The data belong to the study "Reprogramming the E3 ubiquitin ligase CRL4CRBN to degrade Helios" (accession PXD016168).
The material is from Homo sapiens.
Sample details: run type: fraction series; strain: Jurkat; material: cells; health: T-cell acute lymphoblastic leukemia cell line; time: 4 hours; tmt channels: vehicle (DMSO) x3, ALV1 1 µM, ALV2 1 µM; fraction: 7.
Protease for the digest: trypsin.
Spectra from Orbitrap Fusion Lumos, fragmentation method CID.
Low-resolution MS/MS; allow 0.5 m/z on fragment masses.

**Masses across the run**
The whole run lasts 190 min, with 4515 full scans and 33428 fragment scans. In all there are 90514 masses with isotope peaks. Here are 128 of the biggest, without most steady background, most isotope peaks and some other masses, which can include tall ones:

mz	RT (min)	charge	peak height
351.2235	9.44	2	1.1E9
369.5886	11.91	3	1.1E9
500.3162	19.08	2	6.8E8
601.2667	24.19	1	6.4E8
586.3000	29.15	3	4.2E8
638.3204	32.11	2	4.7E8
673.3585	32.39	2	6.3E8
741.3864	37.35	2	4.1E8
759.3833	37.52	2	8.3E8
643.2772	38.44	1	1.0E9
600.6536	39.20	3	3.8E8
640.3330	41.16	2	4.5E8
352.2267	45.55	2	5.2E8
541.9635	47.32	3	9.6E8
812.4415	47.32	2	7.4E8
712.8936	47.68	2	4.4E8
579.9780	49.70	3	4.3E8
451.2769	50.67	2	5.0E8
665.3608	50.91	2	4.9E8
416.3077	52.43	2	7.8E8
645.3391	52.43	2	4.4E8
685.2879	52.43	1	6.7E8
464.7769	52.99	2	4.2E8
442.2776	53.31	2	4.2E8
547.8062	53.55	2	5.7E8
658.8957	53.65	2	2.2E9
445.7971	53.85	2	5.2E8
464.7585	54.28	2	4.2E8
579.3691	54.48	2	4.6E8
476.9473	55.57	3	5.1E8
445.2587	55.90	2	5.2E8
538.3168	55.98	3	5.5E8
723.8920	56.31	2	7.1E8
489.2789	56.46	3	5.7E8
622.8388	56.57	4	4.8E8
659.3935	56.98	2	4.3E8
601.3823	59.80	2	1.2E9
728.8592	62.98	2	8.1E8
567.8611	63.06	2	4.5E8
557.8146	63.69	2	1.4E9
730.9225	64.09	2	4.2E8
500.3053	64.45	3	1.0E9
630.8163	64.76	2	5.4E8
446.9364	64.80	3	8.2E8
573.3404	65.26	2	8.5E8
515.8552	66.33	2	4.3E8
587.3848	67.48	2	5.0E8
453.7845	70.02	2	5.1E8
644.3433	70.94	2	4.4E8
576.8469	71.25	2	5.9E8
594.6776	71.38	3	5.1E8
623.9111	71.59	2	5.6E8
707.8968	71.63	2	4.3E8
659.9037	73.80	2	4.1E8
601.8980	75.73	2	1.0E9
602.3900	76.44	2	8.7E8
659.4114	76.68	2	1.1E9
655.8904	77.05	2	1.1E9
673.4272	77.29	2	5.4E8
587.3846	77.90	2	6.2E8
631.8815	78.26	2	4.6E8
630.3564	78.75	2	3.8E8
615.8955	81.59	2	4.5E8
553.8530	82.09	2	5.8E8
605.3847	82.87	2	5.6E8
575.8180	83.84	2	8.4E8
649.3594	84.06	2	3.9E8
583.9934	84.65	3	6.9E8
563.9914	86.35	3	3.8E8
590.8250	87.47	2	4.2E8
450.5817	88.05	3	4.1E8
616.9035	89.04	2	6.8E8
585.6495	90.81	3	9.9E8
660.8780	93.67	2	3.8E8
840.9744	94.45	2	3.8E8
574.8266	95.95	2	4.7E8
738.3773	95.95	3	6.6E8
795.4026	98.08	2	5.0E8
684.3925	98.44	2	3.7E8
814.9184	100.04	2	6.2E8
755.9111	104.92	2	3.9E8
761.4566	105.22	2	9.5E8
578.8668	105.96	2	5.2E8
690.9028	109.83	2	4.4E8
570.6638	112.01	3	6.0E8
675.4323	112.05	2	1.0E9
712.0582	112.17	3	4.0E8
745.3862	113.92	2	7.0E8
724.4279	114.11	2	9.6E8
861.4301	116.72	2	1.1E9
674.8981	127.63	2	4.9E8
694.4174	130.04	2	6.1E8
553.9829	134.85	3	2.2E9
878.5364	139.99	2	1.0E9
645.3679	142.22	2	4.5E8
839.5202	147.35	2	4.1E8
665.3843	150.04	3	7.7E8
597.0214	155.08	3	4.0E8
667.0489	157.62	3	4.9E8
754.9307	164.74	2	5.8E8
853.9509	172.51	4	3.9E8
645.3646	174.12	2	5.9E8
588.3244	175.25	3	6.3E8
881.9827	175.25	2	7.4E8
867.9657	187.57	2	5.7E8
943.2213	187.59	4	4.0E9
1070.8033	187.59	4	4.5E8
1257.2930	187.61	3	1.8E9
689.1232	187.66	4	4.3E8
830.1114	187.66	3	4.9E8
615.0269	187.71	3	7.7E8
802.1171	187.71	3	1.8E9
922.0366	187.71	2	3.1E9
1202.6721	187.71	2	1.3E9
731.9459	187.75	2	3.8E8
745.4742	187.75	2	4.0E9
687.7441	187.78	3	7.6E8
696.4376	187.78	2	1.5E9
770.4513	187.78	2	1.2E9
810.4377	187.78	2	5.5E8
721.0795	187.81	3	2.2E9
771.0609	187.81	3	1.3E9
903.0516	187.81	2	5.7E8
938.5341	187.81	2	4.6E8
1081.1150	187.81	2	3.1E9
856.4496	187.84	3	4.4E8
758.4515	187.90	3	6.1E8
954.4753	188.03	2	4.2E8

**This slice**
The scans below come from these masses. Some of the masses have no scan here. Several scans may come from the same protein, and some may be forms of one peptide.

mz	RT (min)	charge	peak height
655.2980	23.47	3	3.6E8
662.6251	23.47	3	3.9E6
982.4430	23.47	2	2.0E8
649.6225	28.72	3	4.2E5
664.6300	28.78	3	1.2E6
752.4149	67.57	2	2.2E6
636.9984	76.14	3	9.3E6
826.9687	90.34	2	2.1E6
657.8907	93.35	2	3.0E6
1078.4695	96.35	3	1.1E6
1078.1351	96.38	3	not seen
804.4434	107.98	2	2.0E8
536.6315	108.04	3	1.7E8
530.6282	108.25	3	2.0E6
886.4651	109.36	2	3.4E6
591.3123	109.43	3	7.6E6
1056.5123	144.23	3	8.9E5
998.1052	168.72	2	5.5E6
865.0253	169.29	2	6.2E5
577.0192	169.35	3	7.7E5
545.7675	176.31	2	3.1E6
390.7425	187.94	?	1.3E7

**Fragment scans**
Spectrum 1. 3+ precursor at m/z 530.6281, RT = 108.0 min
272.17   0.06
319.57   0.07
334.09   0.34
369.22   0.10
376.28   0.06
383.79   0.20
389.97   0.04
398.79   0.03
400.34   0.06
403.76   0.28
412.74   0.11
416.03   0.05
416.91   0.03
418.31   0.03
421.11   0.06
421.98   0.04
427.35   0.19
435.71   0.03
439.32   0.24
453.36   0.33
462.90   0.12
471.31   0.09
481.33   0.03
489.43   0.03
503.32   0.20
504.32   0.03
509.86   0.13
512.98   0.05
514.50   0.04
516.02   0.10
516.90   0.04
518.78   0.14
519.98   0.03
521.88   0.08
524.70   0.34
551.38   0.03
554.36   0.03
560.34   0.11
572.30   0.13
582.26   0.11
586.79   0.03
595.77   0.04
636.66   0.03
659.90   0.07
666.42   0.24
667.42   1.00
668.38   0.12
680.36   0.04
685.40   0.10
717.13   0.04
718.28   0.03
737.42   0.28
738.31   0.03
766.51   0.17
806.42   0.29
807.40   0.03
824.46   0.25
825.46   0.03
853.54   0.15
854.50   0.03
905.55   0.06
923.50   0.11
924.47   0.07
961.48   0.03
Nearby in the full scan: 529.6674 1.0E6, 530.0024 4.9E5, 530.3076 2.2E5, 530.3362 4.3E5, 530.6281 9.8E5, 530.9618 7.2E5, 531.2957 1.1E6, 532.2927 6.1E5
Likeliest peptide: (+229.16)-C(+57.02)LYASVLT(-18.01)AQPR, probability 0.45; (+229.16)-C(+57.02)LYAS(-18.01)VLTAQPR, probability 0.20
From: Elongation factor 2 (EEF2, P13639), if the peptide is right
Identified fragments for the first candidate: y2 = 272.17; y6^2 = 334.09; b4^2 = 369.22; y7^2 = 383.79; y3 = 400.34; b5^2 = 412.74; y8^2 = 427.35; b6-H2O^2 or y4-H2O = 453.36; y9^2 = 462.90; y4 = 471.31; b2 = 503.32; b2 iso1 = 504.32; b7-H2O^2 = 509.86; b7^2 = 518.78; precursor-H2O^3 = 524.70; y5 = 554.36; b8^2 = 560.34; b10^2 = 659.90; b3 = 666.42; y6 = 667.42; y6 iso1 = 668.38; b4 = 737.42; b4 iso1 = 738.31; y7 = 766.51; b5-H2O = 806.42; b5-H2O iso1 = 807.40; b5 = 824.46; b5 iso1 = 825.46; y8 = 853.54; y8 iso1 = 854.50; b6-H2O = 905.55; b6 = 923.50

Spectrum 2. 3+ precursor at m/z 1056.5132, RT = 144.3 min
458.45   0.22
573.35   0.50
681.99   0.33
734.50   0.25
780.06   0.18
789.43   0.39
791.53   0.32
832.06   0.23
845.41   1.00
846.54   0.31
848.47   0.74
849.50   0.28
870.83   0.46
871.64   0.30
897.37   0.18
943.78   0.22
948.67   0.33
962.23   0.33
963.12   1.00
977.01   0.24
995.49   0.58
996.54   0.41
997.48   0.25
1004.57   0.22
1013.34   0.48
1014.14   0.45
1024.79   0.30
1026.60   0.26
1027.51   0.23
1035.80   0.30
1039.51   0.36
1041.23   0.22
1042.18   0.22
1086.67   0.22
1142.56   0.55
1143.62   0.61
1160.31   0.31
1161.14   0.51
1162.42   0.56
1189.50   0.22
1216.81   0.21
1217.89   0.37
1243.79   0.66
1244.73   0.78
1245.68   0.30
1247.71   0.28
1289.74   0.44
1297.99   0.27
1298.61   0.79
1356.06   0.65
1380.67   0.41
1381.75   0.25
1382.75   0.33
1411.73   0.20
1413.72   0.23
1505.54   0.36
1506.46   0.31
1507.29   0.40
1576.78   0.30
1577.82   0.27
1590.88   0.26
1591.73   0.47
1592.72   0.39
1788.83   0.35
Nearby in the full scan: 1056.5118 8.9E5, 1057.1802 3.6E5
Likeliest peptide: (+229.16)-LDDTGNPIC(+57.02)SC(+57.02)QPVHTFFGGPTC(+57.02)K(+229.16) with an M+1 precursor, probability 0.80; (+229.16)-LDDTGNPIC(+57.02)SC(+57.02)Q(+0.98)PVHTFFGGPTC(+57.02)K(+229.16), probability 0.05
From: E3 ubiquitin-protein ligase RFWD3 (RFWD3, Q6PCD5)
Identified fragments for the first candidate: b3 = 573.35; y4 = 734.50; y12-H2O^2 = 780.06; y5 = 791.53; y20^3 = 832.06; b6 = 845.41; b6 iso1 = 846.54; y6 = 848.47; y6 iso1 = 849.50; y7 = 995.49; y7 iso1 = 996.54; b16^2 = 1013.34; b17^2 = 1086.67; y8 = 1142.56; b18^2 = 1160.31; b20^2 = 1216.81; y9 = 1243.79; y21^2 = 1297.99; y10 = 1380.67; y10 iso1 = 1381.75; y12 = 1576.78; y12 iso1 = 1577.82

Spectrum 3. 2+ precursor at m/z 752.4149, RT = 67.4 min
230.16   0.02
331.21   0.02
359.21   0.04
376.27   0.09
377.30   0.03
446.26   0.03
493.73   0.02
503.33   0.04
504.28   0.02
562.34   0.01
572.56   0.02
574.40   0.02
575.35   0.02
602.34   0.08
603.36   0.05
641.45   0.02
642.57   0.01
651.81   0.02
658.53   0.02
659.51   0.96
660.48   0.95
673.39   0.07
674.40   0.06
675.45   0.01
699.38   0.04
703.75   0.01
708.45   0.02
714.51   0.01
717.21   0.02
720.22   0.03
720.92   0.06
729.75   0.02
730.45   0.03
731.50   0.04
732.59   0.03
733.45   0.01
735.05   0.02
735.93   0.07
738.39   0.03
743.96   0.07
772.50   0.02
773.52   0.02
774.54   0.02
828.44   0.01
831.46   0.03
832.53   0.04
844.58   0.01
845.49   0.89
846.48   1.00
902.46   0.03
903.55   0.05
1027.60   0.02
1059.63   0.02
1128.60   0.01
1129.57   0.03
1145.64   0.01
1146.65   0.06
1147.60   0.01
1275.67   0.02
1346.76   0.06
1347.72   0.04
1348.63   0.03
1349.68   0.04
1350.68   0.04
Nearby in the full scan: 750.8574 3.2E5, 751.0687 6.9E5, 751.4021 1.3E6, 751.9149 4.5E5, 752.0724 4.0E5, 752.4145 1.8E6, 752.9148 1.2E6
Likeliest peptide: (+229.16)-ESGVAGDPWK(+229.16), probability 0.99
From: Lysine-rich nucleolar protein 1 (KNOP1, Q1ED39)
Identified fragments: a1 = 331.21; b1 = 359.21; y1 = 376.27; b2 = 446.26; b3 = 503.33; y2 = 562.34; a4 = 574.40; b4 = 602.34; y3 = 659.51; b5 = 673.39; b6 = 730.45; y5 = 831.46; b7 = 845.49; y6 = 902.46

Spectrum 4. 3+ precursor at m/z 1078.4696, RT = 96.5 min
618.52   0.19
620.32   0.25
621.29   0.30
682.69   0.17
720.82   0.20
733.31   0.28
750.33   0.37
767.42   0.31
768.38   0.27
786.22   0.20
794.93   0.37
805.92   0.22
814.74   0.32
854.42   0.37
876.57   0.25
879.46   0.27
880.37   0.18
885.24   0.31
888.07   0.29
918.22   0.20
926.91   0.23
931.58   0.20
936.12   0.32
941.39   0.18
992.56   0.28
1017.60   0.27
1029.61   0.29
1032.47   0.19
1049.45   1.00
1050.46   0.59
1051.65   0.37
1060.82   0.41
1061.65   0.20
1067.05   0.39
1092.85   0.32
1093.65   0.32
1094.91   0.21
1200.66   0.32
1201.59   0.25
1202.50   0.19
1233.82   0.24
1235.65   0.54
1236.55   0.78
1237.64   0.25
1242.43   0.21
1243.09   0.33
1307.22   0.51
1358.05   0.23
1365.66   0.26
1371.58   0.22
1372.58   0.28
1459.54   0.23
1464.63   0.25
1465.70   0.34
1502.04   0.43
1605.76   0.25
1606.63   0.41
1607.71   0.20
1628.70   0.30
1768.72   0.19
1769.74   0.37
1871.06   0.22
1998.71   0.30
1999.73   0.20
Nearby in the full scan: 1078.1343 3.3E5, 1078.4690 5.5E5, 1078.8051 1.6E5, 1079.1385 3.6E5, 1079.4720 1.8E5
Likeliest peptide: (+229.16)-SSTDFSSSGDGN(+0.98)SFYTQWGNQETSNSGR, probability 0.55; (+229.16)-SSTDFSSSGDGNSFYTQWGNQETSNSGR with an M+1 precursor, probability 0.25
From: Serine/threonine-protein kinase PLK4 (PLK4, O00444), if the peptide is right
Identified fragments for the first candidate: y11^2 = 618.52; b4 = 620.32; y6 = 621.29; y7-NH3 or y13^2 = 733.31; y7 = 750.33; b5 = 767.42; b14-H2O^2 = 794.93; y14^2 = 814.74; b6 = 854.42; b15-H2O^2 = 876.57; b15^2 = 885.24; y15^2 = 888.07; b16-H2O^2 = 926.91; y16^2 = 931.58; b16^2 = 936.12; b7 = 941.39; y9 = 992.56; y18^2 = 1017.60; y10-NH3 = 1032.47; y10 = 1049.45; y10 iso1 = 1050.46; b18^2 = 1092.85; b10 = 1200.66; b10 iso1 = 1201.59; b21-H2O^2 or y23^2 = 1233.82; y11 = 1235.65; b21^2 = 1242.43; b22^2 = 1307.22; b23^2 = 1358.05; b12 = 1372.58; b13 or y27^2 = 1459.54; y13 = 1464.63; b26^2 = 1502.04; b14 = 1606.63; b14 iso1 = 1607.71; b15 = 1769.74; b17 = 1998.71; b17 iso1 = 1999.73

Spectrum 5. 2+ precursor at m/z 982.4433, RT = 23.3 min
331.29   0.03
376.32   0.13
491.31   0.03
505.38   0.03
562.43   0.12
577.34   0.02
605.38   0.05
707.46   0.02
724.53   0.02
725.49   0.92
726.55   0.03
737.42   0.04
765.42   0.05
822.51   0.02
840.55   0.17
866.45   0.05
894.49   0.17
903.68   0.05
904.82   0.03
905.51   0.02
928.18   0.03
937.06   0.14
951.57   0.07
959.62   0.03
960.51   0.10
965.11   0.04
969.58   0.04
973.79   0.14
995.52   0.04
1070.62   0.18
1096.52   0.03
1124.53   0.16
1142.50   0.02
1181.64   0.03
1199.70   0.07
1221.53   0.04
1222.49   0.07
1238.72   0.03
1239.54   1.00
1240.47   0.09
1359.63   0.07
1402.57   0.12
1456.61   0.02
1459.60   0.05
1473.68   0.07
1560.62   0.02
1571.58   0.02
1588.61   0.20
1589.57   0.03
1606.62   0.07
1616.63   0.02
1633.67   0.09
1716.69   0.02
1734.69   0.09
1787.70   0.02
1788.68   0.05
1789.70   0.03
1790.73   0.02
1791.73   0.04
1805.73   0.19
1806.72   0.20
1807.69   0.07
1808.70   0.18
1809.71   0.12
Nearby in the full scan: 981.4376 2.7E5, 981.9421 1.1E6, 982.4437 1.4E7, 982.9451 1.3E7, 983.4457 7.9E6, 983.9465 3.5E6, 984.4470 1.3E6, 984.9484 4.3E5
Likeliest peptide: (+229.16)-TC(+57.02)NC(+57.02)ETEDYGEK(+229.16), probability 0.99
From: Heterogeneous nuclear ribonucleoprotein U (HNRNPU, Q00839)
Identified fragments: b1 = 331.29; y1 = 376.32; b2 = 491.31; y2 = 505.38; y3 = 562.43; a3 = 577.34; b3 = 605.38; y4-H2O = 707.46; y4 = 725.49; y4 iso1 = 726.55; b4 = 765.42; y5-H2O = 822.51; y5 = 840.55; a5 = 866.45; b5 = 894.49; y6-H2O = 951.57; y6 = 969.58; precursor-H2O^2 = 973.79; b6 = 995.52; y7 = 1070.62; a7 = 1096.52; b7 = 1124.53; y8-H2O = 1181.64; y8 = 1199.70; b8-H2O = 1221.53; b8-NH3 = 1222.49; b8 = 1239.54; b8 iso1 = 1240.47; y9 = 1359.63; b9 = 1402.57; y10-NH3 = 1456.61; b10 = 1459.60; y10 = 1473.68; a11 = 1560.62; b11-NH3 = 1571.58; b11 = 1588.61; b11 iso1 = 1589.57; y11-NH3 = 1616.63; y11 = 1633.67

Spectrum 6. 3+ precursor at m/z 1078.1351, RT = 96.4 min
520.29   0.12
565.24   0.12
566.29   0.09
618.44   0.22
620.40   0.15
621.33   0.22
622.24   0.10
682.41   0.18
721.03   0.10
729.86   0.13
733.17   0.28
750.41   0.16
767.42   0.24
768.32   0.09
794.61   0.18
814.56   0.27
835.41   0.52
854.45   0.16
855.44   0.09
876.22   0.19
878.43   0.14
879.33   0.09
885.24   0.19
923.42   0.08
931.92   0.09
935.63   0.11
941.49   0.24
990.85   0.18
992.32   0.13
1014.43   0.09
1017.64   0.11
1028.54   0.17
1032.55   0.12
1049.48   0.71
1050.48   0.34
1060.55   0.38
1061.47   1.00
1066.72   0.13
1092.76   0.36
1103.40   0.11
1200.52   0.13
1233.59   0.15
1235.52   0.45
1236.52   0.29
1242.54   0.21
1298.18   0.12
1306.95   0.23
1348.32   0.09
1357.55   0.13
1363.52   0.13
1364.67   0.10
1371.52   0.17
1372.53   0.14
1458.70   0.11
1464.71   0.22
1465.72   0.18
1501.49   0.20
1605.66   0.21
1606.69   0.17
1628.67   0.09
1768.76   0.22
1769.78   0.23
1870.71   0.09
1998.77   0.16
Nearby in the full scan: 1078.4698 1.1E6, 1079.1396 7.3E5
Likeliest peptide: (+229.16)-SSTDFSSSGDGNSFYTQWGNQETSNSGR, probability 0.99
From: Serine/threonine-protein kinase PLK4 (PLK4, O00444)
Identified fragments: y5 = 520.29; y11^2 = 618.44; b4 = 620.40; y6 = 621.33; y6 iso1 = 622.24; y12^2 = 682.41; y7 = 750.41; b5 = 767.42; b5 iso1 = 768.32; b14-H2O^2 = 794.61; y14^2 = 814.56; b6 = 854.45; b6 iso1 = 855.44; y8 = 878.43; y8 iso1 = 879.33; b15^2 = 885.24; b7-H2O = 923.42; b16^2 = 935.63; b7 = 941.49; y9 = 992.32; b8 = 1028.54; y10-NH3 = 1032.55; y10 = 1049.48; y10 iso1 = 1050.48; b18^2 = 1092.76; y20^2 = 1103.40; b10 = 1200.52; y11 = 1235.52; y11 iso1 = 1236.52; y24^2 or b22^2 = 1306.95; b23-H2O^2 = 1348.32; b23^2 = 1357.55; y12 = 1363.52; b12 = 1371.52; b12 iso1 = 1372.53; b13 or y27^2 = 1458.70; y13 = 1464.71; y13 iso1 = 1465.72; b26^2 = 1501.49; b14 = 1605.66; b14 iso1 = 1606.69; b15 = 1768.76; b15 iso1 = 1769.78

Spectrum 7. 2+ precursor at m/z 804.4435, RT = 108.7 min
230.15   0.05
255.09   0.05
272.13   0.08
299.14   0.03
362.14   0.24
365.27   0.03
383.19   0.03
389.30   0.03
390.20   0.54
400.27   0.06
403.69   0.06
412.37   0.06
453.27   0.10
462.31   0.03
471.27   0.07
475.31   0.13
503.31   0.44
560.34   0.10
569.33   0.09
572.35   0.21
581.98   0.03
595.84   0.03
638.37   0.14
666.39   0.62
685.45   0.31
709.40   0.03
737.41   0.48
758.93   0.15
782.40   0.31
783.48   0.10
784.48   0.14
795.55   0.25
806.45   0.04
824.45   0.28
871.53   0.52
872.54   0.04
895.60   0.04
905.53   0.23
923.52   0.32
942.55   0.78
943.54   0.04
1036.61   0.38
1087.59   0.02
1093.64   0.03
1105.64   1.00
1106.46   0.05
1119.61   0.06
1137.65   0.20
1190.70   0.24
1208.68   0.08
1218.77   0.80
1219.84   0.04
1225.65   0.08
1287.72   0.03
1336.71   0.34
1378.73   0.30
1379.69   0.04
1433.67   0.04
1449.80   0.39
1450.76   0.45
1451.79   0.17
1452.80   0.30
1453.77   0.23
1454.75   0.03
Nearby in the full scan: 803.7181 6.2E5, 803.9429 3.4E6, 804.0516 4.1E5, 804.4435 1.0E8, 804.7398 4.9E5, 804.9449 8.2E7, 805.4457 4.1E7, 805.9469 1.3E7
Likeliest peptide: (+229.16)-C(+57.02)LYASVLTAQPR, probability 0.99
From: Elongation factor 2 (EEF2, P13639)
Identified fragments: y2-NH3 = 255.09; y2 = 272.13; a1 = 362.14; y3-NH3 = 383.19; b1 = 390.20; y3 = 400.27; y4-H2O = 453.27; y4 = 471.27; a2 = 475.31; b2 = 503.31; y5 = 572.35; a3 = 638.37; b3 = 666.39; y6 = 685.45; a4 = 709.40; b4 = 737.41; y7 = 784.48; precursor-H2O^2 = 795.55; b5-H2O = 806.45; b5 = 824.45; y8 = 871.53; y8 iso1 = 872.54; a6 = 895.60; b6-H2O = 905.53; b6 = 923.52; y9 = 942.55; y9 iso1 = 943.54; b7 = 1036.61; y10-H2O = 1087.59; y10 = 1105.64; y10 iso1 = 1106.46; b8-H2O = 1119.61; b8 = 1137.65; b9-H2O = 1190.70; b9 = 1208.68; y11 = 1218.77; y11 iso1 = 1219.84; b10 = 1336.71; b11 = 1433.67

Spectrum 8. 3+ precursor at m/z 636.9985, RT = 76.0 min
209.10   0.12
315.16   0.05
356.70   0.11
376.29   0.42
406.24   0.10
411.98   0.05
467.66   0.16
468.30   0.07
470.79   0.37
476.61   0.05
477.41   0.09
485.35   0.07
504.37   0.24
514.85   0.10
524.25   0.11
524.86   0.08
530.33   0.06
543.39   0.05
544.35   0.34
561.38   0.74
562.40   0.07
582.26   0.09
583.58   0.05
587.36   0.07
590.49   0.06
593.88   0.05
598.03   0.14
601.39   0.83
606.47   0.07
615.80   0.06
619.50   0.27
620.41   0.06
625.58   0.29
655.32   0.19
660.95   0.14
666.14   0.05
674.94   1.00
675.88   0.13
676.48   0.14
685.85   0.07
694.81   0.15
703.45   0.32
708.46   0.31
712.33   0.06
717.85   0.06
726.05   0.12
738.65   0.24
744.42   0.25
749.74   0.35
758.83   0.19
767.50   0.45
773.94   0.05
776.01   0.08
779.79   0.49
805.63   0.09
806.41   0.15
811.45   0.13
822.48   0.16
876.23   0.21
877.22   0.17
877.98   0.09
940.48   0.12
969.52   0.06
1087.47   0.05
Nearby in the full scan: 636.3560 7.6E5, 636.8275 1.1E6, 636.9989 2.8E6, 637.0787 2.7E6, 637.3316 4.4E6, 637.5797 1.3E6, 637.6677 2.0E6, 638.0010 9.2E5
Likeliest peptide: (+229.16)-HNC(+57.02)AVEFNFGQK(+229.16), probability 0.99
From: Heterogeneous nuclear ribonucleoprotein U (HNRNPU, Q00839)
Identified fragments: b4^2 = 356.70; y1 = 376.29; b5^2 = 406.24; y5^2 = 411.98; b6^2 = 470.79; y6^2 = 485.35; y2 = 504.37; y3-H2O = 543.39; b7^2 = 544.35; y3 = 561.38; y3 iso1 = 562.40; y8-H2O^2 = 590.49; b8^2 = 601.39; b9^2 = 674.94; b10-NH3^2 or b10-H2O^2 = 694.81; b10^2 = 703.45; y4 = 708.46; b4 = 712.33; b11-NH3^2 or b11-H2O^2 = 758.83; b11^2 = 767.50; b5 = 811.45; y5 = 822.48; b6 = 940.48; y6 = 969.52; b7 = 1087.47

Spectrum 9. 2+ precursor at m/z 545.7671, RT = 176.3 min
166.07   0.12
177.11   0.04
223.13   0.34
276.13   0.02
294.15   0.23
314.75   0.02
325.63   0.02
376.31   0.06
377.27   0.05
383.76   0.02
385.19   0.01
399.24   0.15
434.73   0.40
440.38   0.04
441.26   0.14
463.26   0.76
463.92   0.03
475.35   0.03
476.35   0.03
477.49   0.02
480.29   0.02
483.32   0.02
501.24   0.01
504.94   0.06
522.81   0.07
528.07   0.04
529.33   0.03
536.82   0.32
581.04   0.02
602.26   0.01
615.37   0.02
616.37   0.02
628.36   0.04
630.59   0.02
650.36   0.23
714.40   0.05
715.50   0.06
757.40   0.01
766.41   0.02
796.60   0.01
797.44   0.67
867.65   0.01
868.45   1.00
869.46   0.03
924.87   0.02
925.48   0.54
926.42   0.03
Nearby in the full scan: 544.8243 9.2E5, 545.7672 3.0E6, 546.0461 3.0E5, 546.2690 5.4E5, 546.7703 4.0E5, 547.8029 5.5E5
Likeliest peptide: (+229.16)-M(+15.99)C(+57.02)LFAGF, probability 0.99
From: Heterogeneous nuclear ribonucleoprotein U (HNRNPU, Q00839)
Identified fragments: y1 = 166.07; y2 = 223.13; y3-H2O = 276.13; y3 = 294.15; b1 = 377.27; y4 = 441.26; precursor-H2O^2 = 536.82; b3 = 650.36; y6 = 714.40; b4 = 797.44; b5 = 868.45; b5 iso1 = 869.46; b6 = 925.48; b6 iso1 = 926.42

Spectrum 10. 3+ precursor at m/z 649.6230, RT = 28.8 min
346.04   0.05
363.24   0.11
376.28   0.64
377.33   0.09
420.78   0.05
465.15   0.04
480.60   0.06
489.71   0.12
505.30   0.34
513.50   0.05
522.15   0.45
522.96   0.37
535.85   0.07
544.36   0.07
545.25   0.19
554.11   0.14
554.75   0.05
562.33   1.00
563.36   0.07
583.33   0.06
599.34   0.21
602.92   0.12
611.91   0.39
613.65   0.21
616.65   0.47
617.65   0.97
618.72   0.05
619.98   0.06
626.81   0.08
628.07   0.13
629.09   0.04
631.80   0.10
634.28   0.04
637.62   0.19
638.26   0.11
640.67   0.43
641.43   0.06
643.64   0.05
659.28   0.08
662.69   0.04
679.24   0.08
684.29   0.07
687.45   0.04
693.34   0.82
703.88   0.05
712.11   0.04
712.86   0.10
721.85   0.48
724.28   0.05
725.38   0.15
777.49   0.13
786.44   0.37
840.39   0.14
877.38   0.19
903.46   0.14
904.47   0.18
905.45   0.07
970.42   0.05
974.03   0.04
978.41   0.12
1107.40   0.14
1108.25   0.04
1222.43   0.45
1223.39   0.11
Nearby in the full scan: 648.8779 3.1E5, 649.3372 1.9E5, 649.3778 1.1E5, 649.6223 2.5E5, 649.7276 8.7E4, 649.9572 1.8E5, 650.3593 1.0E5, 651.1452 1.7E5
Compared with scan 5, the neutral mass is about 17.02 Da lighter. Shared peaks include that scan's y1, y2, y3, y4 and y5. Moved by the same mass: that scan's b5 to 877.38, b6 to 978.41, b7 to 1107.40, b8 to 1222.43.
Likeliest peptide: (+229.16)-TC(+57.02)N(-17.03)C(+57.02)ETEDYGEK(+229.16), probability 0.70
From: Heterogeneous nuclear ribonucleoprotein U (HNRNPU, Q00839), if the peptide is right
Identified fragments: y4^2 = 363.24; y1 = 376.28; y1 iso1 = 377.33; y5^2 = 420.78; b6^2 = 489.71; y2 = 505.30; y7^2 = 535.85; y3-H2O = 544.36; y3-NH3 or b7-H2O^2 = 545.25; b7^2 = 554.11; y3 = 562.33; y3 iso1 = 563.36; b8-H2O^2 = 602.92; b8^2 = 611.91; precursor-H2O^3 = 643.64; b9-H2O^2 = 684.29; b9^2 = 693.34; b10-H2O^2 = 712.86; b10^2 = 721.85; y4 = 725.38; b11-H2O^2 = 777.49; b11^2 = 786.44; y5 = 840.39; b5 = 877.38; b6 = 978.41; b7 = 1107.40; b7 iso1 = 1108.25; b8 = 1222.43; b8 iso1 = 1223.39

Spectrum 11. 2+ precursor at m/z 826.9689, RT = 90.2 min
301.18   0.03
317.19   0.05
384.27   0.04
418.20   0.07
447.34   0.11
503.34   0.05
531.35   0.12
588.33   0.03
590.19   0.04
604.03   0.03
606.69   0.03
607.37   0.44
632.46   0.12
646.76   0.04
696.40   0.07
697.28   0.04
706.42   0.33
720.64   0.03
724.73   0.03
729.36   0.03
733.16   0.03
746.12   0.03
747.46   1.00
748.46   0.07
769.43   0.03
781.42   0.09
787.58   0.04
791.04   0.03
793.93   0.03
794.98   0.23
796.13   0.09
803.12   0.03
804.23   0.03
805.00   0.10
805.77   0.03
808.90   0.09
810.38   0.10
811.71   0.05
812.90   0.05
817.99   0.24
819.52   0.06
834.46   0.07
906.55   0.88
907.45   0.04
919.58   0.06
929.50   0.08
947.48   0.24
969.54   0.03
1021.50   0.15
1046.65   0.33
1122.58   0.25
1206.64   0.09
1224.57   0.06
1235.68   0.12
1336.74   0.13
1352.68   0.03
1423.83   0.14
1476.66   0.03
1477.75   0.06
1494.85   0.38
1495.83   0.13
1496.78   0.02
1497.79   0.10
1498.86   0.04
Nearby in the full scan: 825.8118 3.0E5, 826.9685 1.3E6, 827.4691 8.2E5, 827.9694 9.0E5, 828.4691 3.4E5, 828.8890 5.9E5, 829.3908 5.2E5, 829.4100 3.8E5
Likeliest peptide: (+229.16)-STLTDSLVC(+57.02)K(+229.16)A, probability 0.99
From: Elongation factor 2 (EEF2, P13639)
Identified fragments: b1 = 317.19; b2 = 418.20; y2 = 447.34; a3 = 503.34; b3 = 531.35; y3 = 607.37; b4 = 632.46; y4 = 706.42; b5-H2O = 729.36; b5 = 747.46; b5 iso1 = 748.46; precursor-H2O^2 = 817.99; y5 = 819.52; b6 = 834.46; y6 = 906.55; y6 iso1 = 907.45; a7 = 919.58; b7-H2O = 929.50; b7 = 947.48; y7 = 1021.50; b8 = 1046.65; y8 = 1122.58; b9 = 1206.64; y9 = 1235.68; y10 = 1336.74

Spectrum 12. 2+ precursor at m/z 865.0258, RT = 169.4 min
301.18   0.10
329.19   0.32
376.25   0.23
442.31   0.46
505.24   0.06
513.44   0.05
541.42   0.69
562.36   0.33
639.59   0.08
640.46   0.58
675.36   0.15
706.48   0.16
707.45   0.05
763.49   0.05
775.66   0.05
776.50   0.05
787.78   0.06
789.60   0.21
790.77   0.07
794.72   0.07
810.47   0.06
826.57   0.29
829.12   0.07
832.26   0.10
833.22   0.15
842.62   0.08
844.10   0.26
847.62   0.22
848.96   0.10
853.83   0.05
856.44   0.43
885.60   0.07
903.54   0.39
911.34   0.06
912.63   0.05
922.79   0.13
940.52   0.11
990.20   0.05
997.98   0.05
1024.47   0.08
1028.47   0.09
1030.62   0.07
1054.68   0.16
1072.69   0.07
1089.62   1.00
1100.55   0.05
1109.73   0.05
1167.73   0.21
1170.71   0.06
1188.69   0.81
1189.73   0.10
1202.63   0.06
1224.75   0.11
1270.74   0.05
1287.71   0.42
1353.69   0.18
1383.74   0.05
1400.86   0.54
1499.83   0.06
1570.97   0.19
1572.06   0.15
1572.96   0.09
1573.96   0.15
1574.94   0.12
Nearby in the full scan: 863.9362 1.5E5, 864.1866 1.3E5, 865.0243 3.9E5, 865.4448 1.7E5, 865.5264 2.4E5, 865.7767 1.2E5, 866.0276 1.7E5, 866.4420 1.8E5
Likeliest peptide: (+229.16)-VIVVWNNIGEK(+229.16), probability 0.99
From: Exostosin-like 2 (EXTL2, Q9UBQ6)
Identified fragments: a1 = 301.18; b1 = 329.19; y1 = 376.25; b2 = 442.31; y2 = 505.24; a3 = 513.44; b3 = 541.42; y3 = 562.36; b4 = 640.46; y4 = 675.36; y5 = 789.60; y5 iso1 = 790.77; b5 = 826.57; precursor-H2O^2 = 856.44; y6-H2O = 885.60; y6 = 903.54; a6 = 912.63; b6 = 940.52; b7 = 1054.68; y7-NH3 = 1072.69; y7 = 1089.62; b8 = 1167.73; y8-H2O = 1170.71; y8 = 1188.69; y8 iso1 = 1189.73; b9 = 1224.75; y9-NH3 = 1270.74; y9 = 1287.71; b10 = 1353.69; y10-NH3 = 1383.74; y10 = 1400.86

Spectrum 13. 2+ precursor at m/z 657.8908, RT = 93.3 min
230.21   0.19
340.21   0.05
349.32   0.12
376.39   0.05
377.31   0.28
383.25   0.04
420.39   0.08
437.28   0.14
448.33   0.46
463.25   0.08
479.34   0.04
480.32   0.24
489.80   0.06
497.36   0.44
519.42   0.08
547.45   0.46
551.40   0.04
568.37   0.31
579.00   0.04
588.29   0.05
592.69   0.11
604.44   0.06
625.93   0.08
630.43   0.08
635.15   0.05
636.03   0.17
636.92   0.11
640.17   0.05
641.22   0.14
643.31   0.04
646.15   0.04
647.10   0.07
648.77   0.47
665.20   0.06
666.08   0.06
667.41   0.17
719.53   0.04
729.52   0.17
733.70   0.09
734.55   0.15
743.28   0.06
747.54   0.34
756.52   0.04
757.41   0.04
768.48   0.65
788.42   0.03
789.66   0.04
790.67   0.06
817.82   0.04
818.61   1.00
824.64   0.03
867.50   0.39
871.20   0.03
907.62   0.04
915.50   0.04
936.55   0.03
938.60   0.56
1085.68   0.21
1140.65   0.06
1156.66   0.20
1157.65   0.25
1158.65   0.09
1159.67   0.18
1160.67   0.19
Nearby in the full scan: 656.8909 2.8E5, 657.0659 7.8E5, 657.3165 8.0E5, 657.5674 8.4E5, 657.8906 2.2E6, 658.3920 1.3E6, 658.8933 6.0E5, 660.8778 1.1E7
Likeliest peptide: (+229.16)-FAVTVAPPGAR, probability 0.99
From: Heterogeneous nuclear ribonucleoprotein U (HNRNPU, Q00839)
Identified fragments: a1 = 349.32; b1 = 377.31; y4-NH3 = 383.25; a2 = 420.39; b2 = 448.33; y5-H2O = 479.34; y5-NH3 = 480.32; y5 = 497.36; a3 = 519.42; b3 = 547.45; y6-NH3 = 551.40; y6 = 568.37; b4-H2O = 630.43; precursor-H2O^2 = 648.77; y7 = 667.41; a5 = 719.53; b5-H2O = 729.52; b5 = 747.54; y8 = 768.48; b6 = 818.61; y9 = 867.50; b7 = 915.50; y10 = 938.60; b10 = 1140.65

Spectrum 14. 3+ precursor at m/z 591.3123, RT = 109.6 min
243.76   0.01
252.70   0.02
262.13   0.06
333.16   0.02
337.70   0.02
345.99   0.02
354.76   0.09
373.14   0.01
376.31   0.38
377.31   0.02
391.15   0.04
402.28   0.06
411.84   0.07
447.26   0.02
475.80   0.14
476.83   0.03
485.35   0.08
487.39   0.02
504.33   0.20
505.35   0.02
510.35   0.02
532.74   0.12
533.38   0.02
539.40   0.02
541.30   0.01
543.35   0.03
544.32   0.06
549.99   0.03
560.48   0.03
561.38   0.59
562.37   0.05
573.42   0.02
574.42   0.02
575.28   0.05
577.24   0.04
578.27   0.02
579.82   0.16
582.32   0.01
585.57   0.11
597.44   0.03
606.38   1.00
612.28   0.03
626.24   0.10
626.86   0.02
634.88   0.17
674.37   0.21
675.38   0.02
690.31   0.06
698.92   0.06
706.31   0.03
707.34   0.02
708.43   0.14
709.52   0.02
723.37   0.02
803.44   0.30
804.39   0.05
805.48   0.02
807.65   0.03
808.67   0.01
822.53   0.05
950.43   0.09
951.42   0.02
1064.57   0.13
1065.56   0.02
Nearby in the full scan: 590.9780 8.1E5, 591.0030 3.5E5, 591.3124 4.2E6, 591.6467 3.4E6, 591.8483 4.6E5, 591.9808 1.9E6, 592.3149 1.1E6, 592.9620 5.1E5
Compared with scan 8, the neutral mass is about 137.06 Da lighter. Recurring here: that scan's y1, y2, y3, y4, y5, y5^2 and y6^2. Moved by the same mass, divided by the ion's charge: that scan's b4 to 575.28 (b3 here), b5 to 674.37 (b4 here), b6 to 803.44 (b5 here), b6^2 to 402.28 (b5^2 here), b7 to 950.43 (b6 here).
Likeliest peptide: (+229.16)-NC(+57.02)AVEFNFGQK(+229.16), probability 0.99
From: Heterogeneous nuclear ribonucleoprotein U (HNRNPU, Q00839)
Identified fragments: y4^2 = 354.76; y1 = 376.31; y1 iso1 = 377.31; b5^2 = 402.28; y5^2 = 411.84; b6^2 = 475.80; y6^2 = 485.35; y2 = 504.33; y2 iso1 = 505.35; b7^2 = 532.74; y3-H2O = 543.35; y3-NH3 = 544.32; y7^2 = 549.99; y3 = 561.38; y3 iso1 = 562.37; b3 = 575.28; precursor-H2O^3 = 585.57; b8-H2O^2 = 597.44; b8^2 = 606.38; y9^2 or b9^2 = 634.88; b4 = 674.37; b4 iso1 = 675.38; b10^2 = 698.92; y4 = 708.43; y4 iso1 = 709.52; b5 = 803.44; b5 iso1 = 804.39; y5 = 822.53; b6 = 950.43; b6 iso1 = 951.42; b7 = 1064.57; b7 iso1 = 1065.56

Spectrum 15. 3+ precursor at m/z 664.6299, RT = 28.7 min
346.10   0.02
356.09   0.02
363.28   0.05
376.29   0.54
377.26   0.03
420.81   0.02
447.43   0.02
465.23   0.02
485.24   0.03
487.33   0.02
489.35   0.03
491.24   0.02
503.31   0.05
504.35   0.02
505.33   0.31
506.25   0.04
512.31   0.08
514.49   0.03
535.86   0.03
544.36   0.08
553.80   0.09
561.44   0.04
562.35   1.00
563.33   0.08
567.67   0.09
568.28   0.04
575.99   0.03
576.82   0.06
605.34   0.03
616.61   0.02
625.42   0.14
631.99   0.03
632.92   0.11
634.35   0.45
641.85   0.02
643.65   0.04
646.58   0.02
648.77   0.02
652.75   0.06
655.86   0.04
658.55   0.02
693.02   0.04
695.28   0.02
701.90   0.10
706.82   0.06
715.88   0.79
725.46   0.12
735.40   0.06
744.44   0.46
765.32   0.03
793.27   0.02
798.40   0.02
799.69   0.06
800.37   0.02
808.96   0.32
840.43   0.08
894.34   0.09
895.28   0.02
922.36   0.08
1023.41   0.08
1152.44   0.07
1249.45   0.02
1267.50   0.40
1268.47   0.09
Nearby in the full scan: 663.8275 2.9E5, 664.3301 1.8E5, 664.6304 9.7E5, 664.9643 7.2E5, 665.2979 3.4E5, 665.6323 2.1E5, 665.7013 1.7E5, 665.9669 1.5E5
Likeliest peptide: none found

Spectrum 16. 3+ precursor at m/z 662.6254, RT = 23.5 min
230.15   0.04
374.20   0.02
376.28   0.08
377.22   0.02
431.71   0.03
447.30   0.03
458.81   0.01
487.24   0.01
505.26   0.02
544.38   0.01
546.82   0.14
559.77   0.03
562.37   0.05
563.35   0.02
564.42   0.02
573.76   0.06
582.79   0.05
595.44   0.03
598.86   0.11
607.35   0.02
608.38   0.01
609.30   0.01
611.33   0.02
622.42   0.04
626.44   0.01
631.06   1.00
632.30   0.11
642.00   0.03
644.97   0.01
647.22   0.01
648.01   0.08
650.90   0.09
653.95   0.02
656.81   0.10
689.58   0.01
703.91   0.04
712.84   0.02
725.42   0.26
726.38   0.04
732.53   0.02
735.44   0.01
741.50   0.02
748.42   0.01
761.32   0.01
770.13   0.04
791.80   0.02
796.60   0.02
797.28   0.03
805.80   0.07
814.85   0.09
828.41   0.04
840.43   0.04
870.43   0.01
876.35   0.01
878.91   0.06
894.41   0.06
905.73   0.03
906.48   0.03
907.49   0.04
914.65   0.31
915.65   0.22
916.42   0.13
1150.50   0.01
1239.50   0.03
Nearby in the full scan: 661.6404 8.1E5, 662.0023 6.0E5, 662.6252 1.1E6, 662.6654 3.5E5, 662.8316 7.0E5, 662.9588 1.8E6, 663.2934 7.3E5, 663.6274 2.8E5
Relative to scan 5, the neutral mass is about 21.98 Da heavier. Shared peaks include scan 5's b5, y1, y2, y3, y4 and y5.
Likeliest peptide: (+229.16)-TC(+57.02)NC(+57.02)ETEDYGEK(+229.16), carrying a sodium ion in place of a proton (+21.982 Da) at an undetermined site, probability 0.90
From: Heterogeneous nuclear ribonucleoprotein U (HNRNPU, Q00839)
Identified fragments: y1 = 376.28; y1 iso1 = 377.22; y2 = 505.26; y7^2 = 546.82; y3 = 562.37; y3 iso1 = 563.35; b7^2 = 573.76; b8-H2O^2 = 622.42; b8^2 = 631.06; precursor-H2O^3 = 656.81; b9-H2O^2 = 703.91; y4 = 725.42; y4 iso1 = 726.38; b11^2 = 805.80; y11^2 = 828.41; y5 = 840.43; b5 = 894.41

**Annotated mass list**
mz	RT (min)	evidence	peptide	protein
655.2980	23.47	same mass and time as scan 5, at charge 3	(+229.16)-TC(+57.02)NC(+57.02)ETEDYGEK(+229.16)	HNRNPU
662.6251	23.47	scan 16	(+229.16)-TC(+57.02)NC(+57.02)ETEDYGEK(+229.16) and a sodium ion in place of a proton (+21.982 Da), position not fixed by the fragments	HNRNPU
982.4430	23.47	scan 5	(+229.16)-TC(+57.02)NC(+57.02)ETEDYGEK(+229.16)	HNRNPU
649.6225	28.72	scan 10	(+229.16)-TC(+57.02)N(-17.03)C(+57.02)ETEDYGEK(+229.16) (uncertain)	HNRNPU, if the peptide is right
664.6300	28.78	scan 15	unknown	-
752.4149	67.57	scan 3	(+229.16)-ESGVAGDPWK(+229.16)	KNOP1
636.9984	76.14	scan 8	(+229.16)-HNC(+57.02)AVEFNFGQK(+229.16)	HNRNPU
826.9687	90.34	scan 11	(+229.16)-STLTDSLVC(+57.02)K(+229.16)A	EEF2
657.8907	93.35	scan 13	(+229.16)-FAVTVAPPGAR	HNRNPU
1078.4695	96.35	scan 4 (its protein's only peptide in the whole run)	(+229.16)-SSTDFSSSGDGN(+0.98)SFYTQWGNQETSNSGR (uncertain)	PLK4, if the peptide is right (rests on one peptide)
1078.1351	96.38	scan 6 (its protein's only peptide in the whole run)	(+229.16)-SSTDFSSSGDGNSFYTQWGNQETSNSGR	PLK4 (rests on one peptide)
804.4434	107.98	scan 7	(+229.16)-C(+57.02)LYASVLTAQPR	EEF2
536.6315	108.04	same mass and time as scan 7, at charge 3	(+229.16)-C(+57.02)LYASVLTAQPR	EEF2
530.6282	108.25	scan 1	(+229.16)-C(+57.02)LYASVLT(-18.01)AQPR (only a guess)	EEF2, if the peptide is right
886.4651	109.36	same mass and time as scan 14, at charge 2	(+229.16)-NC(+57.02)AVEFNFGQK(+229.16)	HNRNPU
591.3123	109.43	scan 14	(+229.16)-NC(+57.02)AVEFNFGQK(+229.16)	HNRNPU
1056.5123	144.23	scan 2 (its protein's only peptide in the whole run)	(+229.16)-LDDTGNPIC(+57.02)SC(+57.02)QPVHTFFGGPTC(+57.02)K(+229.16) with an M+1 precursor (uncertain)	RFWD3 (rests on one peptide)
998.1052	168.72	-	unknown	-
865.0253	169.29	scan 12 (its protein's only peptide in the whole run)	(+229.16)-VIVVWNNIGEK(+229.16)	EXTL2 (rests on one peptide)
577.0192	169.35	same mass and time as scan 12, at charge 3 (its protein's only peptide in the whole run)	(+229.16)-VIVVWNNIGEK(+229.16)	EXTL2 (rests on one peptide)
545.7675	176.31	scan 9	(+229.16)-M(+15.99)C(+57.02)LFAGF	HNRNPU
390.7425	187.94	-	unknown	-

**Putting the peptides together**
- Scans 5, 8, 9, 13, 14 and 16: 5 peptides of Heterogeneous nuclear ribonucleoprotein U (HNRNPU, Q00839). These scans cover residues 194-204, 388-399, 451-462 and 593-599 of its 825 residues. Scan 10 may belong here too.
- Scans 7 and 11: 2 peptides of Elongation factor 2 (EEF2, P13639). These scans cover residues 33-43 and 728-739 of its 858 residues. Scan 1 may belong here too.